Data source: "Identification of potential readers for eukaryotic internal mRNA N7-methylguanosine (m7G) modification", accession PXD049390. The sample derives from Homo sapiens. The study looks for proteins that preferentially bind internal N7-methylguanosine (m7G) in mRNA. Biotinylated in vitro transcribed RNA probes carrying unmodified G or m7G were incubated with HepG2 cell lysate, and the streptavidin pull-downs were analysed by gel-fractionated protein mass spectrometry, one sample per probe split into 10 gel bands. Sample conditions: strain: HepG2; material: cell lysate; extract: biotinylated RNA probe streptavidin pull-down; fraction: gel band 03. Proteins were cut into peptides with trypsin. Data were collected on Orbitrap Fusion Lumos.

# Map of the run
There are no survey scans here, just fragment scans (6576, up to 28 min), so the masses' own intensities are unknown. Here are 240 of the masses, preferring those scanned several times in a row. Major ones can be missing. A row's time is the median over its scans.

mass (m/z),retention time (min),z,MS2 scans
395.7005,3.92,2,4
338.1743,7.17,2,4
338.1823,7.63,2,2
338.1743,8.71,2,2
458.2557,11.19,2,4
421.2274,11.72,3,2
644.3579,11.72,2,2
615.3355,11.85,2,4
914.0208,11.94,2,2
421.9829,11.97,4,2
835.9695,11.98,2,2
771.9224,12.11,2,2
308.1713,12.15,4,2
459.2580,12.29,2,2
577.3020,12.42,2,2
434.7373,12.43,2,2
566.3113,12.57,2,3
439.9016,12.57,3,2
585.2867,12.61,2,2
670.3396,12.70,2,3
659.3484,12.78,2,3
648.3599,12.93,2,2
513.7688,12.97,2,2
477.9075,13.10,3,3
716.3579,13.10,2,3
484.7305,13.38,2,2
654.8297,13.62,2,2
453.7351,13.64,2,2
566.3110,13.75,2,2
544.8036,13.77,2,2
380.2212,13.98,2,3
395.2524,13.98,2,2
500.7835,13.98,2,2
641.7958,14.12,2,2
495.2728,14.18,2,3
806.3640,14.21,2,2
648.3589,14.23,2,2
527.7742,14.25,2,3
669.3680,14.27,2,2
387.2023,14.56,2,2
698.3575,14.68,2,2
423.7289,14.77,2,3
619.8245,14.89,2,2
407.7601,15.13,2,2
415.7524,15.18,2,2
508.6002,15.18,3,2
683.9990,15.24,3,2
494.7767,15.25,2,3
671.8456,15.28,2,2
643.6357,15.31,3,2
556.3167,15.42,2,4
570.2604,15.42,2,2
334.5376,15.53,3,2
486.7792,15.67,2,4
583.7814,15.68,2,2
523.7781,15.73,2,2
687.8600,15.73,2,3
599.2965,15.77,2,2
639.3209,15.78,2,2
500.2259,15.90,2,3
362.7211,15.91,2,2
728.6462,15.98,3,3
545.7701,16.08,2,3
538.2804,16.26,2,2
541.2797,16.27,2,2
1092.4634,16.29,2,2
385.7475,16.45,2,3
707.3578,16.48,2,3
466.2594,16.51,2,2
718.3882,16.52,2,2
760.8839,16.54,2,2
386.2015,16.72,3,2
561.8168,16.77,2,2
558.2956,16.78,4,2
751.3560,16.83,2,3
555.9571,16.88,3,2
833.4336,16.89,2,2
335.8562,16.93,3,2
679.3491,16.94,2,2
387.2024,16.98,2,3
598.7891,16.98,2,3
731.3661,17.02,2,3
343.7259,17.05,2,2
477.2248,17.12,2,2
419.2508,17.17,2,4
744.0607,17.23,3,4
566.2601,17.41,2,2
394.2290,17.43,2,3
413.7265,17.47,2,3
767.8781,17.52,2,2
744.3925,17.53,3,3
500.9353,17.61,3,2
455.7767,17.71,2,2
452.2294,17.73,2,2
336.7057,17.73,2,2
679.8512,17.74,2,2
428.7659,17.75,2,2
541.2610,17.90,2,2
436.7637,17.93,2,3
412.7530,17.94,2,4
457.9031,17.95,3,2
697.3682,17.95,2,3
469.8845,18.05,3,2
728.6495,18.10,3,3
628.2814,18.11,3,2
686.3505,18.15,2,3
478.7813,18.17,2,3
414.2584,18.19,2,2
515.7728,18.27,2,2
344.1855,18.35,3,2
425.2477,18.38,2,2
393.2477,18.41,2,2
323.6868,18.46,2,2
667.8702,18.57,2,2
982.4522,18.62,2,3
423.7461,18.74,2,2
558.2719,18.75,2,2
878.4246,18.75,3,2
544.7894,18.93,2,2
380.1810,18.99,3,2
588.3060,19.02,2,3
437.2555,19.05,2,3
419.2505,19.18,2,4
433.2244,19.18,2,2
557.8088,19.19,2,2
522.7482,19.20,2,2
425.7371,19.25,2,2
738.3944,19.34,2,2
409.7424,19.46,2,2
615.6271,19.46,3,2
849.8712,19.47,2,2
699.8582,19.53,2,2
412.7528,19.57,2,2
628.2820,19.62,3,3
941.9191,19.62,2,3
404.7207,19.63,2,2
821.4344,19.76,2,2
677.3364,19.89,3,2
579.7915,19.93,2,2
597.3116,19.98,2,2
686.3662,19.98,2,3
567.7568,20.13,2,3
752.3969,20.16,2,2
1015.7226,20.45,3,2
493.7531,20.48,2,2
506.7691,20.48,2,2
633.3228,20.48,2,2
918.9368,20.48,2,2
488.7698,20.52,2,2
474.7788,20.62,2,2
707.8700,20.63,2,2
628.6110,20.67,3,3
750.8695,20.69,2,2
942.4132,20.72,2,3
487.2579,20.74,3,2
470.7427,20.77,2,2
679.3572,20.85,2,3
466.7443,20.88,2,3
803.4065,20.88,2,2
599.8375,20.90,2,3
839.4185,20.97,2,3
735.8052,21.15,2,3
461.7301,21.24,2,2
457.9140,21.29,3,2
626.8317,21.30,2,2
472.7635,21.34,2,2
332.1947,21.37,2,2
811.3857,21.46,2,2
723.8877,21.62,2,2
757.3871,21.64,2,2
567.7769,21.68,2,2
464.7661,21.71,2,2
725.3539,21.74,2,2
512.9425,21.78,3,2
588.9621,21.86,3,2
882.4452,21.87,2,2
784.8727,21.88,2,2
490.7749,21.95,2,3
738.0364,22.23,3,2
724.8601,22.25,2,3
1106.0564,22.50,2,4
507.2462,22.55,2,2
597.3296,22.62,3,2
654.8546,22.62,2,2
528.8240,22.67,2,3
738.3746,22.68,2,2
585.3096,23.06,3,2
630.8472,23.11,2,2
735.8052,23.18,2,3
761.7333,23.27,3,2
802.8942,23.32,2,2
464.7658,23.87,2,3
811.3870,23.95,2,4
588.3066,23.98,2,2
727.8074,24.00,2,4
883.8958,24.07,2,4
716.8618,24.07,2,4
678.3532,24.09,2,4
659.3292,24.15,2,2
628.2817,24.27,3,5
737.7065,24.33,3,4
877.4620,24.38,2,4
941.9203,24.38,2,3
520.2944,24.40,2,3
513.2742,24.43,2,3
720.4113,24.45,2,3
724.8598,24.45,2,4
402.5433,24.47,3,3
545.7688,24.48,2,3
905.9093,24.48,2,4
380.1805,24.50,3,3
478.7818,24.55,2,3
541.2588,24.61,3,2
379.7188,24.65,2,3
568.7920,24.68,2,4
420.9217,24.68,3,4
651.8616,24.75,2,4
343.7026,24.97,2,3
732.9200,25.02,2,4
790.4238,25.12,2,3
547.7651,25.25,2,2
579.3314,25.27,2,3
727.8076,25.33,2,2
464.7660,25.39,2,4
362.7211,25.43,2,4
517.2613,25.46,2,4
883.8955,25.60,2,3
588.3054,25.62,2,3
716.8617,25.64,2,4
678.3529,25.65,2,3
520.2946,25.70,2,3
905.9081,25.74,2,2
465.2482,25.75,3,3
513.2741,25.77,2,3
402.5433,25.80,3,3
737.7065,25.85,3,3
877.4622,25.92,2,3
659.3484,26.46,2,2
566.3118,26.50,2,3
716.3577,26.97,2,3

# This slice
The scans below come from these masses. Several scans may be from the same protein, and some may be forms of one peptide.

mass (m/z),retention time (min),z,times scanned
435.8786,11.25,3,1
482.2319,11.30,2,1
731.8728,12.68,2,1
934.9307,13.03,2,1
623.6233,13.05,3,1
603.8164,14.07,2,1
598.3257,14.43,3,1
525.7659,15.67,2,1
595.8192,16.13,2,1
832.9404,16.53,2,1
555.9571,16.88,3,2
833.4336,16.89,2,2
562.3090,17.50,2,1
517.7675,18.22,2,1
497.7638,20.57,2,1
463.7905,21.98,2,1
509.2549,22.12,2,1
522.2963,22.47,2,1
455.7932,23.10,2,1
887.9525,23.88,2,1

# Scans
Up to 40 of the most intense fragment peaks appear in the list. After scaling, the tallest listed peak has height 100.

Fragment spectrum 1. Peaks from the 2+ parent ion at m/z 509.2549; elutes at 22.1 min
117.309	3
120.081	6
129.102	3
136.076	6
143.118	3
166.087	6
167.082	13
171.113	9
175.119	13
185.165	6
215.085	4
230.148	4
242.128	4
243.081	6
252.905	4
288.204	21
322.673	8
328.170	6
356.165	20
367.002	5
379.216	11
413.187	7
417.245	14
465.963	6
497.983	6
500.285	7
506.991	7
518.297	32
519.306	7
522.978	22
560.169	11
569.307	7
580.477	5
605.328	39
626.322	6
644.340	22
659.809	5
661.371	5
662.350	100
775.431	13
Peak assignments: y1 = 175.119, y2 = 288.204, y3 = 417.245, y4 = 518.297, y5 = 605.328, y6 = 662.350, y7 = 775.431, b2 = 243.081, b3 = 356.165, b4 = 413.187, y4-H2O = 500.285, y6-H2O = 644.340, y6-H2O 2+ = 322.673, y7-H2O 2+ = 379.216, a2 = 215.085, a3 = 328.170, internal LG-CO = 143.118, internal LG = 171.113
Top candidate: [-17.0265]-QMLGSTELR [0.99]
From: TATA box-binding protein-associated factor RNA polymerase I subunit C (TAF1C, Q15572)

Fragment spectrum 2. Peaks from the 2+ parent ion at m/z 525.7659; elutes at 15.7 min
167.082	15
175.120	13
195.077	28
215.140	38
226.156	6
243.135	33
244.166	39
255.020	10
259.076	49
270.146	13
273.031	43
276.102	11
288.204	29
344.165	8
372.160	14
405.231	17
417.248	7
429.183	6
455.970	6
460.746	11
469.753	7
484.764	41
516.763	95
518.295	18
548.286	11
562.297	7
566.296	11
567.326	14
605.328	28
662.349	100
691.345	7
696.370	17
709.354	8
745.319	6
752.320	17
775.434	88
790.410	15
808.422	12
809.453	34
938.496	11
Relative to scan 1, the neutral mass is about 33.02 Da heavier. The peaks in common include scan 1's y1, y2, y3, y4, y5, y6 and y7. Shifted by that mass: that scan's b2 to 276.102.
Peak assignments: y1 = 175.120, y2 = 288.204, y3 = 417.248, y4 = 518.295, y5 = 605.328, y6 = 662.349, y7 = 775.434, b2 = 276.102, b2-NH3 = 259.076, b3-NH3 = 372.160, b4-NH3 = 429.183, b7-H2O = 745.319, prec-H2O 2+ = 516.763
Top candidate: QM[+15.9949]LGSTELR [0.99]
From: TATA box-binding protein-associated factor RNA polymerase I subunit C (TAF1C, Q15572)
Likely also present: LEIEHSVPK, charge 2, m/z 526.29; its peaks: b2 = 243.135, y2 = 244.166, y5 = 567.326, y6 = 696.370, b6 = 709.354, b7 = 808.422, y7 = 809.453, y8 = 938.496

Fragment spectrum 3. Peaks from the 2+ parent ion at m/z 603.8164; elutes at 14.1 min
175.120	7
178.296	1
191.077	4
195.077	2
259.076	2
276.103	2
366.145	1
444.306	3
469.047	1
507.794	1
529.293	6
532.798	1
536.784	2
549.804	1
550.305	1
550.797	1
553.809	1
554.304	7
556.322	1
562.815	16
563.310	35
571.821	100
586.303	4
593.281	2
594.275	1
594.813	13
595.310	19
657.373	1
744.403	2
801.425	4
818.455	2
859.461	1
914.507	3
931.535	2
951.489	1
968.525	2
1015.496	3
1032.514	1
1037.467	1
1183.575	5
Relative to scan 2, the neutral mass is about 156.10 Da heavier. Shared peaks include that scan's b2 and y1. Shifted by that mass: scan 2's y2 to 444.306 (y3 here), y6 to 818.455 (y7 here), y7 to 931.535 (y8 here).
Peak assignments: y1 = 175.120, y3 = 444.306, y7 = 818.455, y8 = 931.535, b2 = 276.103, b9 = 1032.514, y4-NH3 = 556.322, y5-NH3 = 657.373, y6-NH3 = 744.403, y7-NH3 = 801.425, y8-NH3 = 914.507, b2-NH3 = 259.076, b9-CH4SO = 968.525, b9-NH3 = 1015.496, prec-CH4SO 2+ = 571.821, prec-H2O 2+ = 594.813, prec-NH3 2+ = 595.310
Top candidate: QM[+15.9949]LGSTELRR [0.90]
From: TATA box-binding protein-associated factor RNA polymerase I subunit C (TAF1C, Q15572)

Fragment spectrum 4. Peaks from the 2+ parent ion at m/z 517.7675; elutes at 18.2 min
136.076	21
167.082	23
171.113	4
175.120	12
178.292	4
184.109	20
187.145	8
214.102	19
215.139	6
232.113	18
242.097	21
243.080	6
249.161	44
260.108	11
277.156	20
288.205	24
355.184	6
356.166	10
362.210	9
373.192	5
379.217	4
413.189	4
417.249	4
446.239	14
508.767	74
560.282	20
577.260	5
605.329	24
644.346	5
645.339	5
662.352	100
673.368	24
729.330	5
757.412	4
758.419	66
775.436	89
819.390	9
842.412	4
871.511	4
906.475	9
Relative to scan 2, this peptide measures about 16.00 Da lighter. Shared peaks include scan 2's y1, y2, y3, y5, y6 and y7. Moved by the same mass: scan 2's b2 to 260.108.
Peak assignments: y1 = 175.120, y2 = 288.205, y3 = 417.249, y5 = 605.329, y6 = 662.352, y7 = 775.436, y8 = 906.475, b2 = 260.108, b3 = 373.192, y6-H2O = 644.346, y7-H2O 2+ = 379.217, b2-H2O = 242.097, b2-NH3 = 243.080, b3-H2O = 355.184, b3-NH3 = 356.166, b4-NH3 = 413.189, b7-H2O = 729.330, b8-H2O = 842.412, a2 = 232.113, prec-H2O 2+ = 508.767, internal LG = 171.113
Top candidate: QMLGSTELR [0.99]
From: TATA box-binding protein-associated factor RNA polymerase I subunit C (TAF1C, Q15572)

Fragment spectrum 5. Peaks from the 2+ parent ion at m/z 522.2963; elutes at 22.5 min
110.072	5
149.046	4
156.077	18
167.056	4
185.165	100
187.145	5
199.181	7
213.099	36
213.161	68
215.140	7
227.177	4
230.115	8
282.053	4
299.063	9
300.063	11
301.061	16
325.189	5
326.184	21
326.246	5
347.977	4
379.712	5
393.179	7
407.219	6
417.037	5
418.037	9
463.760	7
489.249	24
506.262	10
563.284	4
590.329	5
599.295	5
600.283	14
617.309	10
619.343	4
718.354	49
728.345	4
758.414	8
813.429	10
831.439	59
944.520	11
Peak assignments: y1 = 156.077, y2 = 213.099, y3 = 326.184, y4 = 489.249, y5 = 617.309, y6 = 718.354, y7 = 831.439, y8 = 944.520, b2 = 213.161, b3 = 326.246, y5-NH3 = 600.283, y7-H2O = 813.429, y7-H2O 2+ = 407.219, y8-H2O 2+ = 463.760, a2 = 185.165, internal LT-CO = 187.145, internal LL-CO = 199.181, internal LT = 215.140, internal LL = 227.177, internal TQ = 230.115, internal TQY = 393.179, internal LTQY = 506.262, immonium H = 110.072
Top candidate: VLLTQYLGH [0.99]
From: TATA box-binding protein-associated factor RNA polymerase I subunit C (TAF1C, Q15572)

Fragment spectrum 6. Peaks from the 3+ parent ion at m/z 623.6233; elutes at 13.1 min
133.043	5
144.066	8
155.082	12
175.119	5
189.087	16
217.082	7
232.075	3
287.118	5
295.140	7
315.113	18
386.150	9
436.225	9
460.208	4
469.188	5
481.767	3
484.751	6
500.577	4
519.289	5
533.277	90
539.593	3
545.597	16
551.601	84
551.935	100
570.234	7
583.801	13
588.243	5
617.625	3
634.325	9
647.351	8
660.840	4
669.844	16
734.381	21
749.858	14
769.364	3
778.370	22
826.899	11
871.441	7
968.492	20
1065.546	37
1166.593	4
Peak assignments: y1 = 175.119, y5 = 519.289, y6 = 647.351, y7 = 734.381, y8 = 871.441, y8 2+ = 436.225, y9 = 968.492, y9 2+ = 484.751, y10 = 1065.546, y10 2+ = 533.277, y11 = 1166.593, y11 2+ = 583.801, y12 2+ = 634.325, y13 2+ = 669.844, y14 2+ = 749.858, y15 2+ = 778.370, y16 2+ = 826.899, y16 3+ = 551.601, b2 = 217.082, y13-H2O 2+ = 660.840, y15-H2O 2+ = 769.364, a2 = 189.087, prec-H2O 3+ = 617.625, internal PG = 155.082, internal C[+57.0215]A = 232.075, internal PGC[+57.0215] = 315.113, internal PGC[+57.0215]A = 386.150, internal PGC[+57.0215]ATT = 588.243, immonium C(cam) = 133.043, y16 3+ isotope = 551.935
Top candidate: DTPGC[+57.0215]ATTPPHSQASSVR [0.99]
From: TATA box-binding protein-associated factor RNA polymerase I subunit C (TAF1C, Q15572)

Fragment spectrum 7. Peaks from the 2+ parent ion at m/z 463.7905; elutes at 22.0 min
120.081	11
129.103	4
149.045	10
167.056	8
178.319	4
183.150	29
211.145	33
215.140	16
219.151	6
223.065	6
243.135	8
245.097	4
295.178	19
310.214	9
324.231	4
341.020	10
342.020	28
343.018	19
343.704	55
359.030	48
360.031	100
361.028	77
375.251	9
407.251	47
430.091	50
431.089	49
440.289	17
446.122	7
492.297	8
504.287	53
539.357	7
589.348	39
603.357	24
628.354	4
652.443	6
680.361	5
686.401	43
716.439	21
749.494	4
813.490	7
Peak assignments: y4 = 504.287, y5 = 603.357, y6 = 716.439, y7 = 813.490, y7 2+ = 407.251, b2 = 211.145, b3 = 324.231, y1-H2O = 129.103, y4-CH4SO = 440.289, y5-CH4SO = 539.357, y6-CH4SO = 652.443, y7-CH4SO = 749.494, y7-CH4SO 2+ = 375.251, a2 = 183.150, internal PLV = 310.214
Top candidate: LPLVPM[+15.9949]LK [0.98]
From: TATA box-binding protein-associated factor RNA polymerase I subunit C (TAF1C, Q15572)

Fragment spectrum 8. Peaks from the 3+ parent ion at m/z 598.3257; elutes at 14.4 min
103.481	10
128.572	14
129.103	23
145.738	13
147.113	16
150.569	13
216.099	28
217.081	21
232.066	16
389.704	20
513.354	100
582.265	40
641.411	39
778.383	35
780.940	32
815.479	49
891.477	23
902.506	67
Peak assignments: y1 = 147.113, y4 = 513.354, y5 = 641.411, y7 = 815.479, y8 = 902.506, b2 = 216.099, b5 = 582.265, b7 = 778.383, b8 = 891.477, y1-H2O = 129.103, y14-NH3 2+ = 780.940
Top candidate: SQQHTPVLSSSQPLRK [0.99]
From: TATA box-binding protein-associated factor RNA polymerase I subunit C (TAF1C, Q15572)

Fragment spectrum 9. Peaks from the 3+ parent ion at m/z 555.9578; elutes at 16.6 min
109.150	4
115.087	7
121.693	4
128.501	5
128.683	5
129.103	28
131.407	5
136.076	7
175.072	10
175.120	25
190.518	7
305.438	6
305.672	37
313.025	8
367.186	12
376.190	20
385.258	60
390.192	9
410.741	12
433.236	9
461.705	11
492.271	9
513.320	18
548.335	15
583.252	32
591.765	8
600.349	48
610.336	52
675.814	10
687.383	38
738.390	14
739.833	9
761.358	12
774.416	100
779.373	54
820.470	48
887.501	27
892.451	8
Peak assignments: y1 = 175.120, y3 = 385.258, y4 = 513.320, y5 = 600.349, y6 = 687.383, y7 = 774.416, y8 = 887.501, b5 = 583.252, b7 = 779.373, b7 2+ = 390.192, b8 = 892.451, b7-H2O = 761.358, internal SS = 175.072
Top candidate: SQ[+0.9840]QHTPVLSSSQPLR [0.60]; else SQQ[+0.9840]HTPVLSSSQPLR [0.35]
From: TATA box-binding protein-associated factor RNA polymerase I subunit C (TAF1C, Q15572)

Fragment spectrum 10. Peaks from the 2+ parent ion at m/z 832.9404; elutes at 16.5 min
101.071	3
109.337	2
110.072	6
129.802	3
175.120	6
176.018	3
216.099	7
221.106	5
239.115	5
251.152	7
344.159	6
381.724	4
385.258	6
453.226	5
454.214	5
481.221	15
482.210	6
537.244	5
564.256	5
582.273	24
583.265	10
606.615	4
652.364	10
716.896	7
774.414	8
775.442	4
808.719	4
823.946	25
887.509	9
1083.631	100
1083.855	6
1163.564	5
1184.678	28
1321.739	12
Compared with scan 8, this peptide measures about 128.09 Da lighter. The peaks in common include scan 8's b2 and b5. Shifted by that mass: scan 8's y4 to 385.258 (y3 here), y8 to 774.414 (y7 here).
Peak assignments: y1 = 175.120, y3 = 385.258, y7 = 774.414, y8 = 887.509, y10 = 1083.631, y11 = 1184.678, y12 = 1321.739, b2 = 216.099, b3 = 344.159, b4 = 481.221, b5 = 582.273, y12-H2O 2+ = 652.364, y13-NH3 2+ = 716.896, b5-H2O = 564.256, a4 = 453.226, prec-H2O 2+ = 823.946, internal HT-H2O = 221.106, internal HT = 239.115, immonium Q = 101.071, immonium H = 110.072
Top candidate: SQQHTPVLSSSQPLR [0.99]
From: TATA box-binding protein-associated factor RNA polymerase I subunit C (TAF1C, Q15572)

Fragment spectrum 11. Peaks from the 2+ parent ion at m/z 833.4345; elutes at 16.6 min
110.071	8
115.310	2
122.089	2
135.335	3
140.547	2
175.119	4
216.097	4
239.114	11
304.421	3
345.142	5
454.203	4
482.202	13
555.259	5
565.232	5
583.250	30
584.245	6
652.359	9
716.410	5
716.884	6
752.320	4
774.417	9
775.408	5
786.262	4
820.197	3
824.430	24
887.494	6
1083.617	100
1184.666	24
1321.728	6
Relative to scan 10, this peptide measures about 0.99 Da heavier. The peaks in common include that scan's b2, y1, y7, y8, y10, y11 and y12. Shifted by that mass: that scan's b3 to 345.142, b4 to 482.202, b5 to 583.250.
Peak assignments: y1 = 175.119, y7 = 774.417, y8 = 887.494, y10 = 1083.617, y11 = 1184.666, y12 = 1321.728, b2 = 216.097, b3 = 345.142, b4 = 482.202, b5 = 583.250, y12-H2O 2+ = 652.359, y13-H2O 2+ = 716.884, b5-H2O = 565.232, a4 = 454.203, prec-H2O 2+ = 824.430, internal HT = 239.114, immonium H = 110.071
Top candidate: SQQ[+0.9840]HTPVLSSSQPLR [0.85]; else SQ[+0.9840]QHTPVLSSSQPLR [0.15]
From: TATA box-binding protein-associated factor RNA polymerase I subunit C (TAF1C, Q15572)

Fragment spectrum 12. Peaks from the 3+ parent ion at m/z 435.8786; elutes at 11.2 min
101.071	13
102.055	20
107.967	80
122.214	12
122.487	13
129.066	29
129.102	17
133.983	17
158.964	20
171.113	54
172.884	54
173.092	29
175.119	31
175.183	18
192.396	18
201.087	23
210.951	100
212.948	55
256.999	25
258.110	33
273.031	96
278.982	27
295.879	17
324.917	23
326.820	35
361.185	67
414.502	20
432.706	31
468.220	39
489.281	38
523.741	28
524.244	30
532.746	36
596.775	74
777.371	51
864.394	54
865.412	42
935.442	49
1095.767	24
Peak assignments: y1 = 175.119, y3 = 361.185, y4 = 489.281, y6 = 777.371, y7 = 864.394, y7 2+ = 432.706, y8 = 935.442, y8 2+ = 468.220, y9 2+ = 532.746, y11 2+ = 596.775, b2 = 171.113, y9-H2O 2+ = 523.741, internal GAE = 258.110, immonium Q = 101.071, immonium E = 102.055, y9-H2O 2+ isotope = 524.244
Top candidate: LGAEASC[+57.0215]QKGER [0.99]
From: TATA box-binding protein-associated factor RNA polymerase I subunit C (TAF1C, Q15572)

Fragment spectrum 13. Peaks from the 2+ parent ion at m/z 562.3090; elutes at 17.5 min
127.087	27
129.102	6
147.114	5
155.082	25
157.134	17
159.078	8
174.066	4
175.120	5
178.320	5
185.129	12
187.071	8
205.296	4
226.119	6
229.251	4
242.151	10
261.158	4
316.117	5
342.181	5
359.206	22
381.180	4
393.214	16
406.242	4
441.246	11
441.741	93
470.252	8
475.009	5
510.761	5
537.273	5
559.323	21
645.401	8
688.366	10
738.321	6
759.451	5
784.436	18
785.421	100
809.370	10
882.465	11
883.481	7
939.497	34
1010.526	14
Peak assignments: y1 = 175.120, y3 = 359.206, y5 = 559.323, y6 = 688.366, y7 = 785.421, y7 2+ = 393.214, y8 = 882.465, y8 2+ = 441.741, y9 = 939.497, y9 2+ = 470.252, y10 = 1010.526, b2 = 185.129, b3 = 242.151, y3-NH3 = 342.181, a2 = 157.134, internal GP-CO = 127.087, internal GP = 155.082, internal AGP = 226.119, internal GPPQ[+0.9840] = 381.180
Top candidate: LAGPPQ[+0.9840]SLPSR [0.99]
From: TATA box-binding protein-associated factor RNA polymerase I subunit C (TAF1C, Q15572)

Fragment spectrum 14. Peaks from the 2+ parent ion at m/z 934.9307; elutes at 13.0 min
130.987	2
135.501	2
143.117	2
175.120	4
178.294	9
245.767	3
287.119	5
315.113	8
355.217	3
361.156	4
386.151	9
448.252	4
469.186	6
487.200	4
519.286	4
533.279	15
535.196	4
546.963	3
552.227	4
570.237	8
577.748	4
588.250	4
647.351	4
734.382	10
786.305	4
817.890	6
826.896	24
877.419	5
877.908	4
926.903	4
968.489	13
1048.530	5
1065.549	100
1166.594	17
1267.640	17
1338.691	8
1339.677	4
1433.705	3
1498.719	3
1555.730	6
Same neutral mass as scan 6, at another charge and at about the same time. The peaks in common include scan 6's y5, y6, y7, y9, y10, y10 2+, y11 and y16 2+.
Peak assignments: y1 = 175.120, y4 = 448.252, y5 = 519.286, y6 = 647.351, y7 = 734.382, y9 = 968.489, y10 = 1065.549, y10 2+ = 533.279, y11 = 1166.594, y12 = 1267.640, y13 = 1338.691, y14 = 1498.719, y15 = 1555.730, y16 2+ = 826.896, y17 2+ = 877.419, y10-NH3 = 1048.530, y16-H2O 2+ = 817.890, b8-H2O = 786.305, internal PGC[+57.0215] = 315.113, internal PGC[+57.0215]A = 386.151, internal PGC[+57.0215]AT = 487.200, internal PGC[+57.0215]ATT = 588.250
Top candidate: DTPGC[+57.0215]ATTPPHSQASSVR [0.99]
From: TATA box-binding protein-associated factor RNA polymerase I subunit C (TAF1C, Q15572)

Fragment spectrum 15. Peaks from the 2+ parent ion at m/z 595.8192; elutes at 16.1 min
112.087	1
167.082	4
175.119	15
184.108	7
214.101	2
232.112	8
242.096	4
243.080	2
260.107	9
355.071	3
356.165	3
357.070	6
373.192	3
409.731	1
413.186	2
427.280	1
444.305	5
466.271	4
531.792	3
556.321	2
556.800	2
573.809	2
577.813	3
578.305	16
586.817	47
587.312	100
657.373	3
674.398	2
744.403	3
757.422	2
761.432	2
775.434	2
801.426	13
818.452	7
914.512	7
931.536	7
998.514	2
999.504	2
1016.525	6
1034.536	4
Compared with scan 3, the neutral mass is about 15.99 Da lighter. Shared peaks include that scan's y1, y3, y7 and y8. Shifted by that mass: scan 3's b2 to 260.107, b9 to 1016.525.
Peak assignments: y1 = 175.119, y3 = 444.305, y5 = 674.398, y6 = 761.432, y7 = 818.452, y7 2+ = 409.731, y8 = 931.536, y8 2+ = 466.271, y9 2+ = 531.792, b2 = 260.107, b3 = 373.192, b9 = 1016.525, y3-NH3 = 427.280, y4-NH3 = 556.321, y5-NH3 = 657.373, y6-NH3 = 744.403, y7-NH3 = 801.426, y8-NH3 = 914.512, b2-H2O = 242.096, b2-NH3 = 243.080, b3-NH3 = 356.165, b4-NH3 = 413.186, b9-H2O = 998.514, b9-NH3 = 999.504, a2 = 232.112, prec-H2O 2+ = 586.817, prec-NH3 2+ = 587.312, immonium R-NH3 = 112.087
Top candidate: QMLGSTELRR [0.99]
From: TATA box-binding protein-associated factor RNA polymerase I subunit C (TAF1C, Q15572)

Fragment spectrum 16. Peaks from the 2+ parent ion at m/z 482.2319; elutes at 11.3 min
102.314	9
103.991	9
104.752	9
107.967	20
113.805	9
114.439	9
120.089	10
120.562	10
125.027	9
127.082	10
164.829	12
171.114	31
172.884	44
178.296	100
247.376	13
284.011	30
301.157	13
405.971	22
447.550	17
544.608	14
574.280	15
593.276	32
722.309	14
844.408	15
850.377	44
Peak assignments: y5 = 593.276, y6 = 722.309, y8 = 850.377, b2 = 171.114
Top candidate: LGAEASC[+57.0215]QK [0.99]
From: TATA box-binding protein-associated factor RNA polymerase I subunit C (TAF1C, Q15572)

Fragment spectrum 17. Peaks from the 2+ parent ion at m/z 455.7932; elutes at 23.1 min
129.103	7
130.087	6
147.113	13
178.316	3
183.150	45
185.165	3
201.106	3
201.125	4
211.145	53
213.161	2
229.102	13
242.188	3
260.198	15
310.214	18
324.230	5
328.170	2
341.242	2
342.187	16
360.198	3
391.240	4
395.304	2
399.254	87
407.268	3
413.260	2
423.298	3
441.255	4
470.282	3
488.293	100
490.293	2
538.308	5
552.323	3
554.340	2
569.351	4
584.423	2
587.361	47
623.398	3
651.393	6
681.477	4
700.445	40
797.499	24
Compared with scan 7, the neutral mass is about 15.99 Da lighter. Recurring here: scan 7's b2 and b3. Shifted by that mass, divided by the ion's charge: scan 7's y4 to 488.293, y5 to 587.361, y6 to 700.445, y7 to 797.499, y7 2+ to 399.254.
Peak assignments: y1 = 147.113, y2 = 260.198, y3 = 391.240, y4 = 488.293, y5 = 587.361, y6 = 700.445, y7 = 797.499, y7 2+ = 399.254, b2 = 211.145, b3 = 324.230, b4 = 423.298, b6 = 651.393, y1-H2O = 129.103, y1-NH3 = 130.087, y2-H2O = 242.188, y4-H2O = 470.282, a2 = 183.150, a4 = 395.304, a6 = 623.398, internal LV-CO = 185.165, internal PM-CO = 201.106, internal LV = 213.161, internal PM = 229.102, internal PLV = 310.214, internal VPM = 328.170, internal PML = 342.187, internal PLVP = 407.268, internal LVPM = 441.255, internal PLVPM = 538.308
Top candidate: LPLVPMLK [0.99]
From: TATA box-binding protein-associated factor RNA polymerase I subunit C (TAF1C, Q15572)

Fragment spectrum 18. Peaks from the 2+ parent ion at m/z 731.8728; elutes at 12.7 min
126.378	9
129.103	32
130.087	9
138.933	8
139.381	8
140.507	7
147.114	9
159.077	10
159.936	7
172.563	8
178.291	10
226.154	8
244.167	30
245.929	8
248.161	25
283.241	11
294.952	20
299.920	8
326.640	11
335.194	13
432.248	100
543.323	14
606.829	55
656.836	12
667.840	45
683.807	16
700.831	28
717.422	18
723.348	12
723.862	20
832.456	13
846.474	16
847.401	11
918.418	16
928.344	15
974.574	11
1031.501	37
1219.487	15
Peak assignments: y1 = 147.114, y2 = 248.161, y3 = 335.194, y4 = 432.248, y7 = 717.422, b2 = 159.077, b9 = 918.418, b10 = 1031.501, y1-H2O = 129.103, y1-NH3 = 130.087
Top candidate: TGNSEKETALPSTK [0.99]
From: Pre-mRNA 3'-end-processing factor FIP1 (FIP1L1, Q6UN15)

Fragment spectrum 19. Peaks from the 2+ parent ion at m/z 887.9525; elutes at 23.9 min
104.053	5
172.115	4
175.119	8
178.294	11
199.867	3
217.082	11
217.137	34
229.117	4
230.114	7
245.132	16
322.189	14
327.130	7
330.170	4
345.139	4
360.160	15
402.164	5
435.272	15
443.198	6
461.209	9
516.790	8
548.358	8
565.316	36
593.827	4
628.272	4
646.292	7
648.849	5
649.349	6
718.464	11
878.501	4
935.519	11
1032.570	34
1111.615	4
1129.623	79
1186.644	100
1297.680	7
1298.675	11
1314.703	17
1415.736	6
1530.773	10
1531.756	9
Peak assignments: y1 = 175.119, y2 = 322.189, y3 = 435.272, y4 = 548.358, y6 = 718.464, y7 = 878.501, y8 = 935.519, y9 = 1032.570, y9 2+ = 516.790, y10 = 1129.623, y10 2+ = 565.316, y11 = 1186.644, y11 2+ = 593.827, y12 = 1314.703, y14 = 1530.773, b2 = 245.132, b3 = 360.160, b4 = 461.209, b6 = 646.292, y12-NH3 = 1297.680, y12-NH3 2+ = 649.349, b4-H2O = 443.198, a2 = 217.137, internal DT = 217.082, internal LD = 229.117, internal TQ = 230.114, internal LDT = 330.170, internal DTQG = 402.164, immonium M = 104.053, y12-NH3 isotope = 1298.675
Top candidate: MLDTQGPPGC[+57.0215]GLLLFR [0.99]
From: TATA box-binding protein-associated factor RNA polymerase I subunit C (TAF1C, Q15572)

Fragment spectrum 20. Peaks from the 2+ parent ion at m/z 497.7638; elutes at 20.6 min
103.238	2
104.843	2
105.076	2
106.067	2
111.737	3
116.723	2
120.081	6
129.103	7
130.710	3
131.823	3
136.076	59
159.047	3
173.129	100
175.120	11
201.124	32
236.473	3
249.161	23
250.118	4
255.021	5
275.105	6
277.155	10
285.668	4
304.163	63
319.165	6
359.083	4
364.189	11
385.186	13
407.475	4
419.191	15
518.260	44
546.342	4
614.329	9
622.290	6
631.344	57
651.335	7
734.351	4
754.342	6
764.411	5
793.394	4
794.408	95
Peak assignments: y1 = 175.120, y2 = 304.163, y3 = 419.191, y4 = 518.260, y5 = 631.344, y6 = 794.408, b2 = 201.124, b3 = 364.189, a2 = 173.129, internal LY-CO = 249.161, internal LY = 277.155, immonium Y = 136.076
Top candidate: SLYLVDER [0.99]
From: TATA box-binding protein-associated factor RNA polymerase I subunit C (TAF1C, Q15572)

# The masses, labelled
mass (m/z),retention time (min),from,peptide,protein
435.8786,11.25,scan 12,LGAEASC[+57.0215]QKGER,TAF1C
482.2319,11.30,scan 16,LGAEASC[+57.0215]QK,TAF1C
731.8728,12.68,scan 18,TGNSEKETALPSTK,FIP1L1
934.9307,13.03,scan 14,DTPGC[+57.0215]ATTPPHSQASSVR,TAF1C
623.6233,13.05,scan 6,DTPGC[+57.0215]ATTPPHSQASSVR,TAF1C
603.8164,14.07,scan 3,QM[+15.9949]LGSTELRR,TAF1C
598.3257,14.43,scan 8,SQQHTPVLSSSQPLRK,TAF1C
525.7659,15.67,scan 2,QM[+15.9949]LGSTELR,TAF1C
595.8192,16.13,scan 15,QMLGSTELRR,TAF1C
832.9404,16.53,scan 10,SQQHTPVLSSSQPLR,TAF1C
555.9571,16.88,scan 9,SQ[+0.9840]QHTPVLSSSQPLR (site uncertain),TAF1C
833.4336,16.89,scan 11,SQQ[+0.9840]HTPVLSSSQPLR (site uncertain),TAF1C
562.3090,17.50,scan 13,LAGPPQ[+0.9840]SLPSR,TAF1C
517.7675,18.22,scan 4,QMLGSTELR,TAF1C
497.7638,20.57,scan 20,SLYLVDER,TAF1C
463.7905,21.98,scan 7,LPLVPM[+15.9949]LK,TAF1C
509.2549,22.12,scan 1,[-17.0265]-QMLGSTELR,TAF1C
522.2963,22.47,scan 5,VLLTQYLGH,TAF1C
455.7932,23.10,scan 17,LPLVPMLK,TAF1C
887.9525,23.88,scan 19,MLDTQGPPGC[+57.0215]GLLLFR,TAF1C

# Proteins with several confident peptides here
- Scans 1, 2, 3, 4, 5, 6, 7, 8, 9, 10, 11, 12, 13, 14, 15, 16, 17, 19 and 20: 12 peptides of TATA box-binding protein-associated factor RNA polymerase I subunit C (TAF1C, Q15572). These scans cover residues 410-446, 464-479, 529-539, 662-671, 827-844 and 848-863 of its 869 residues.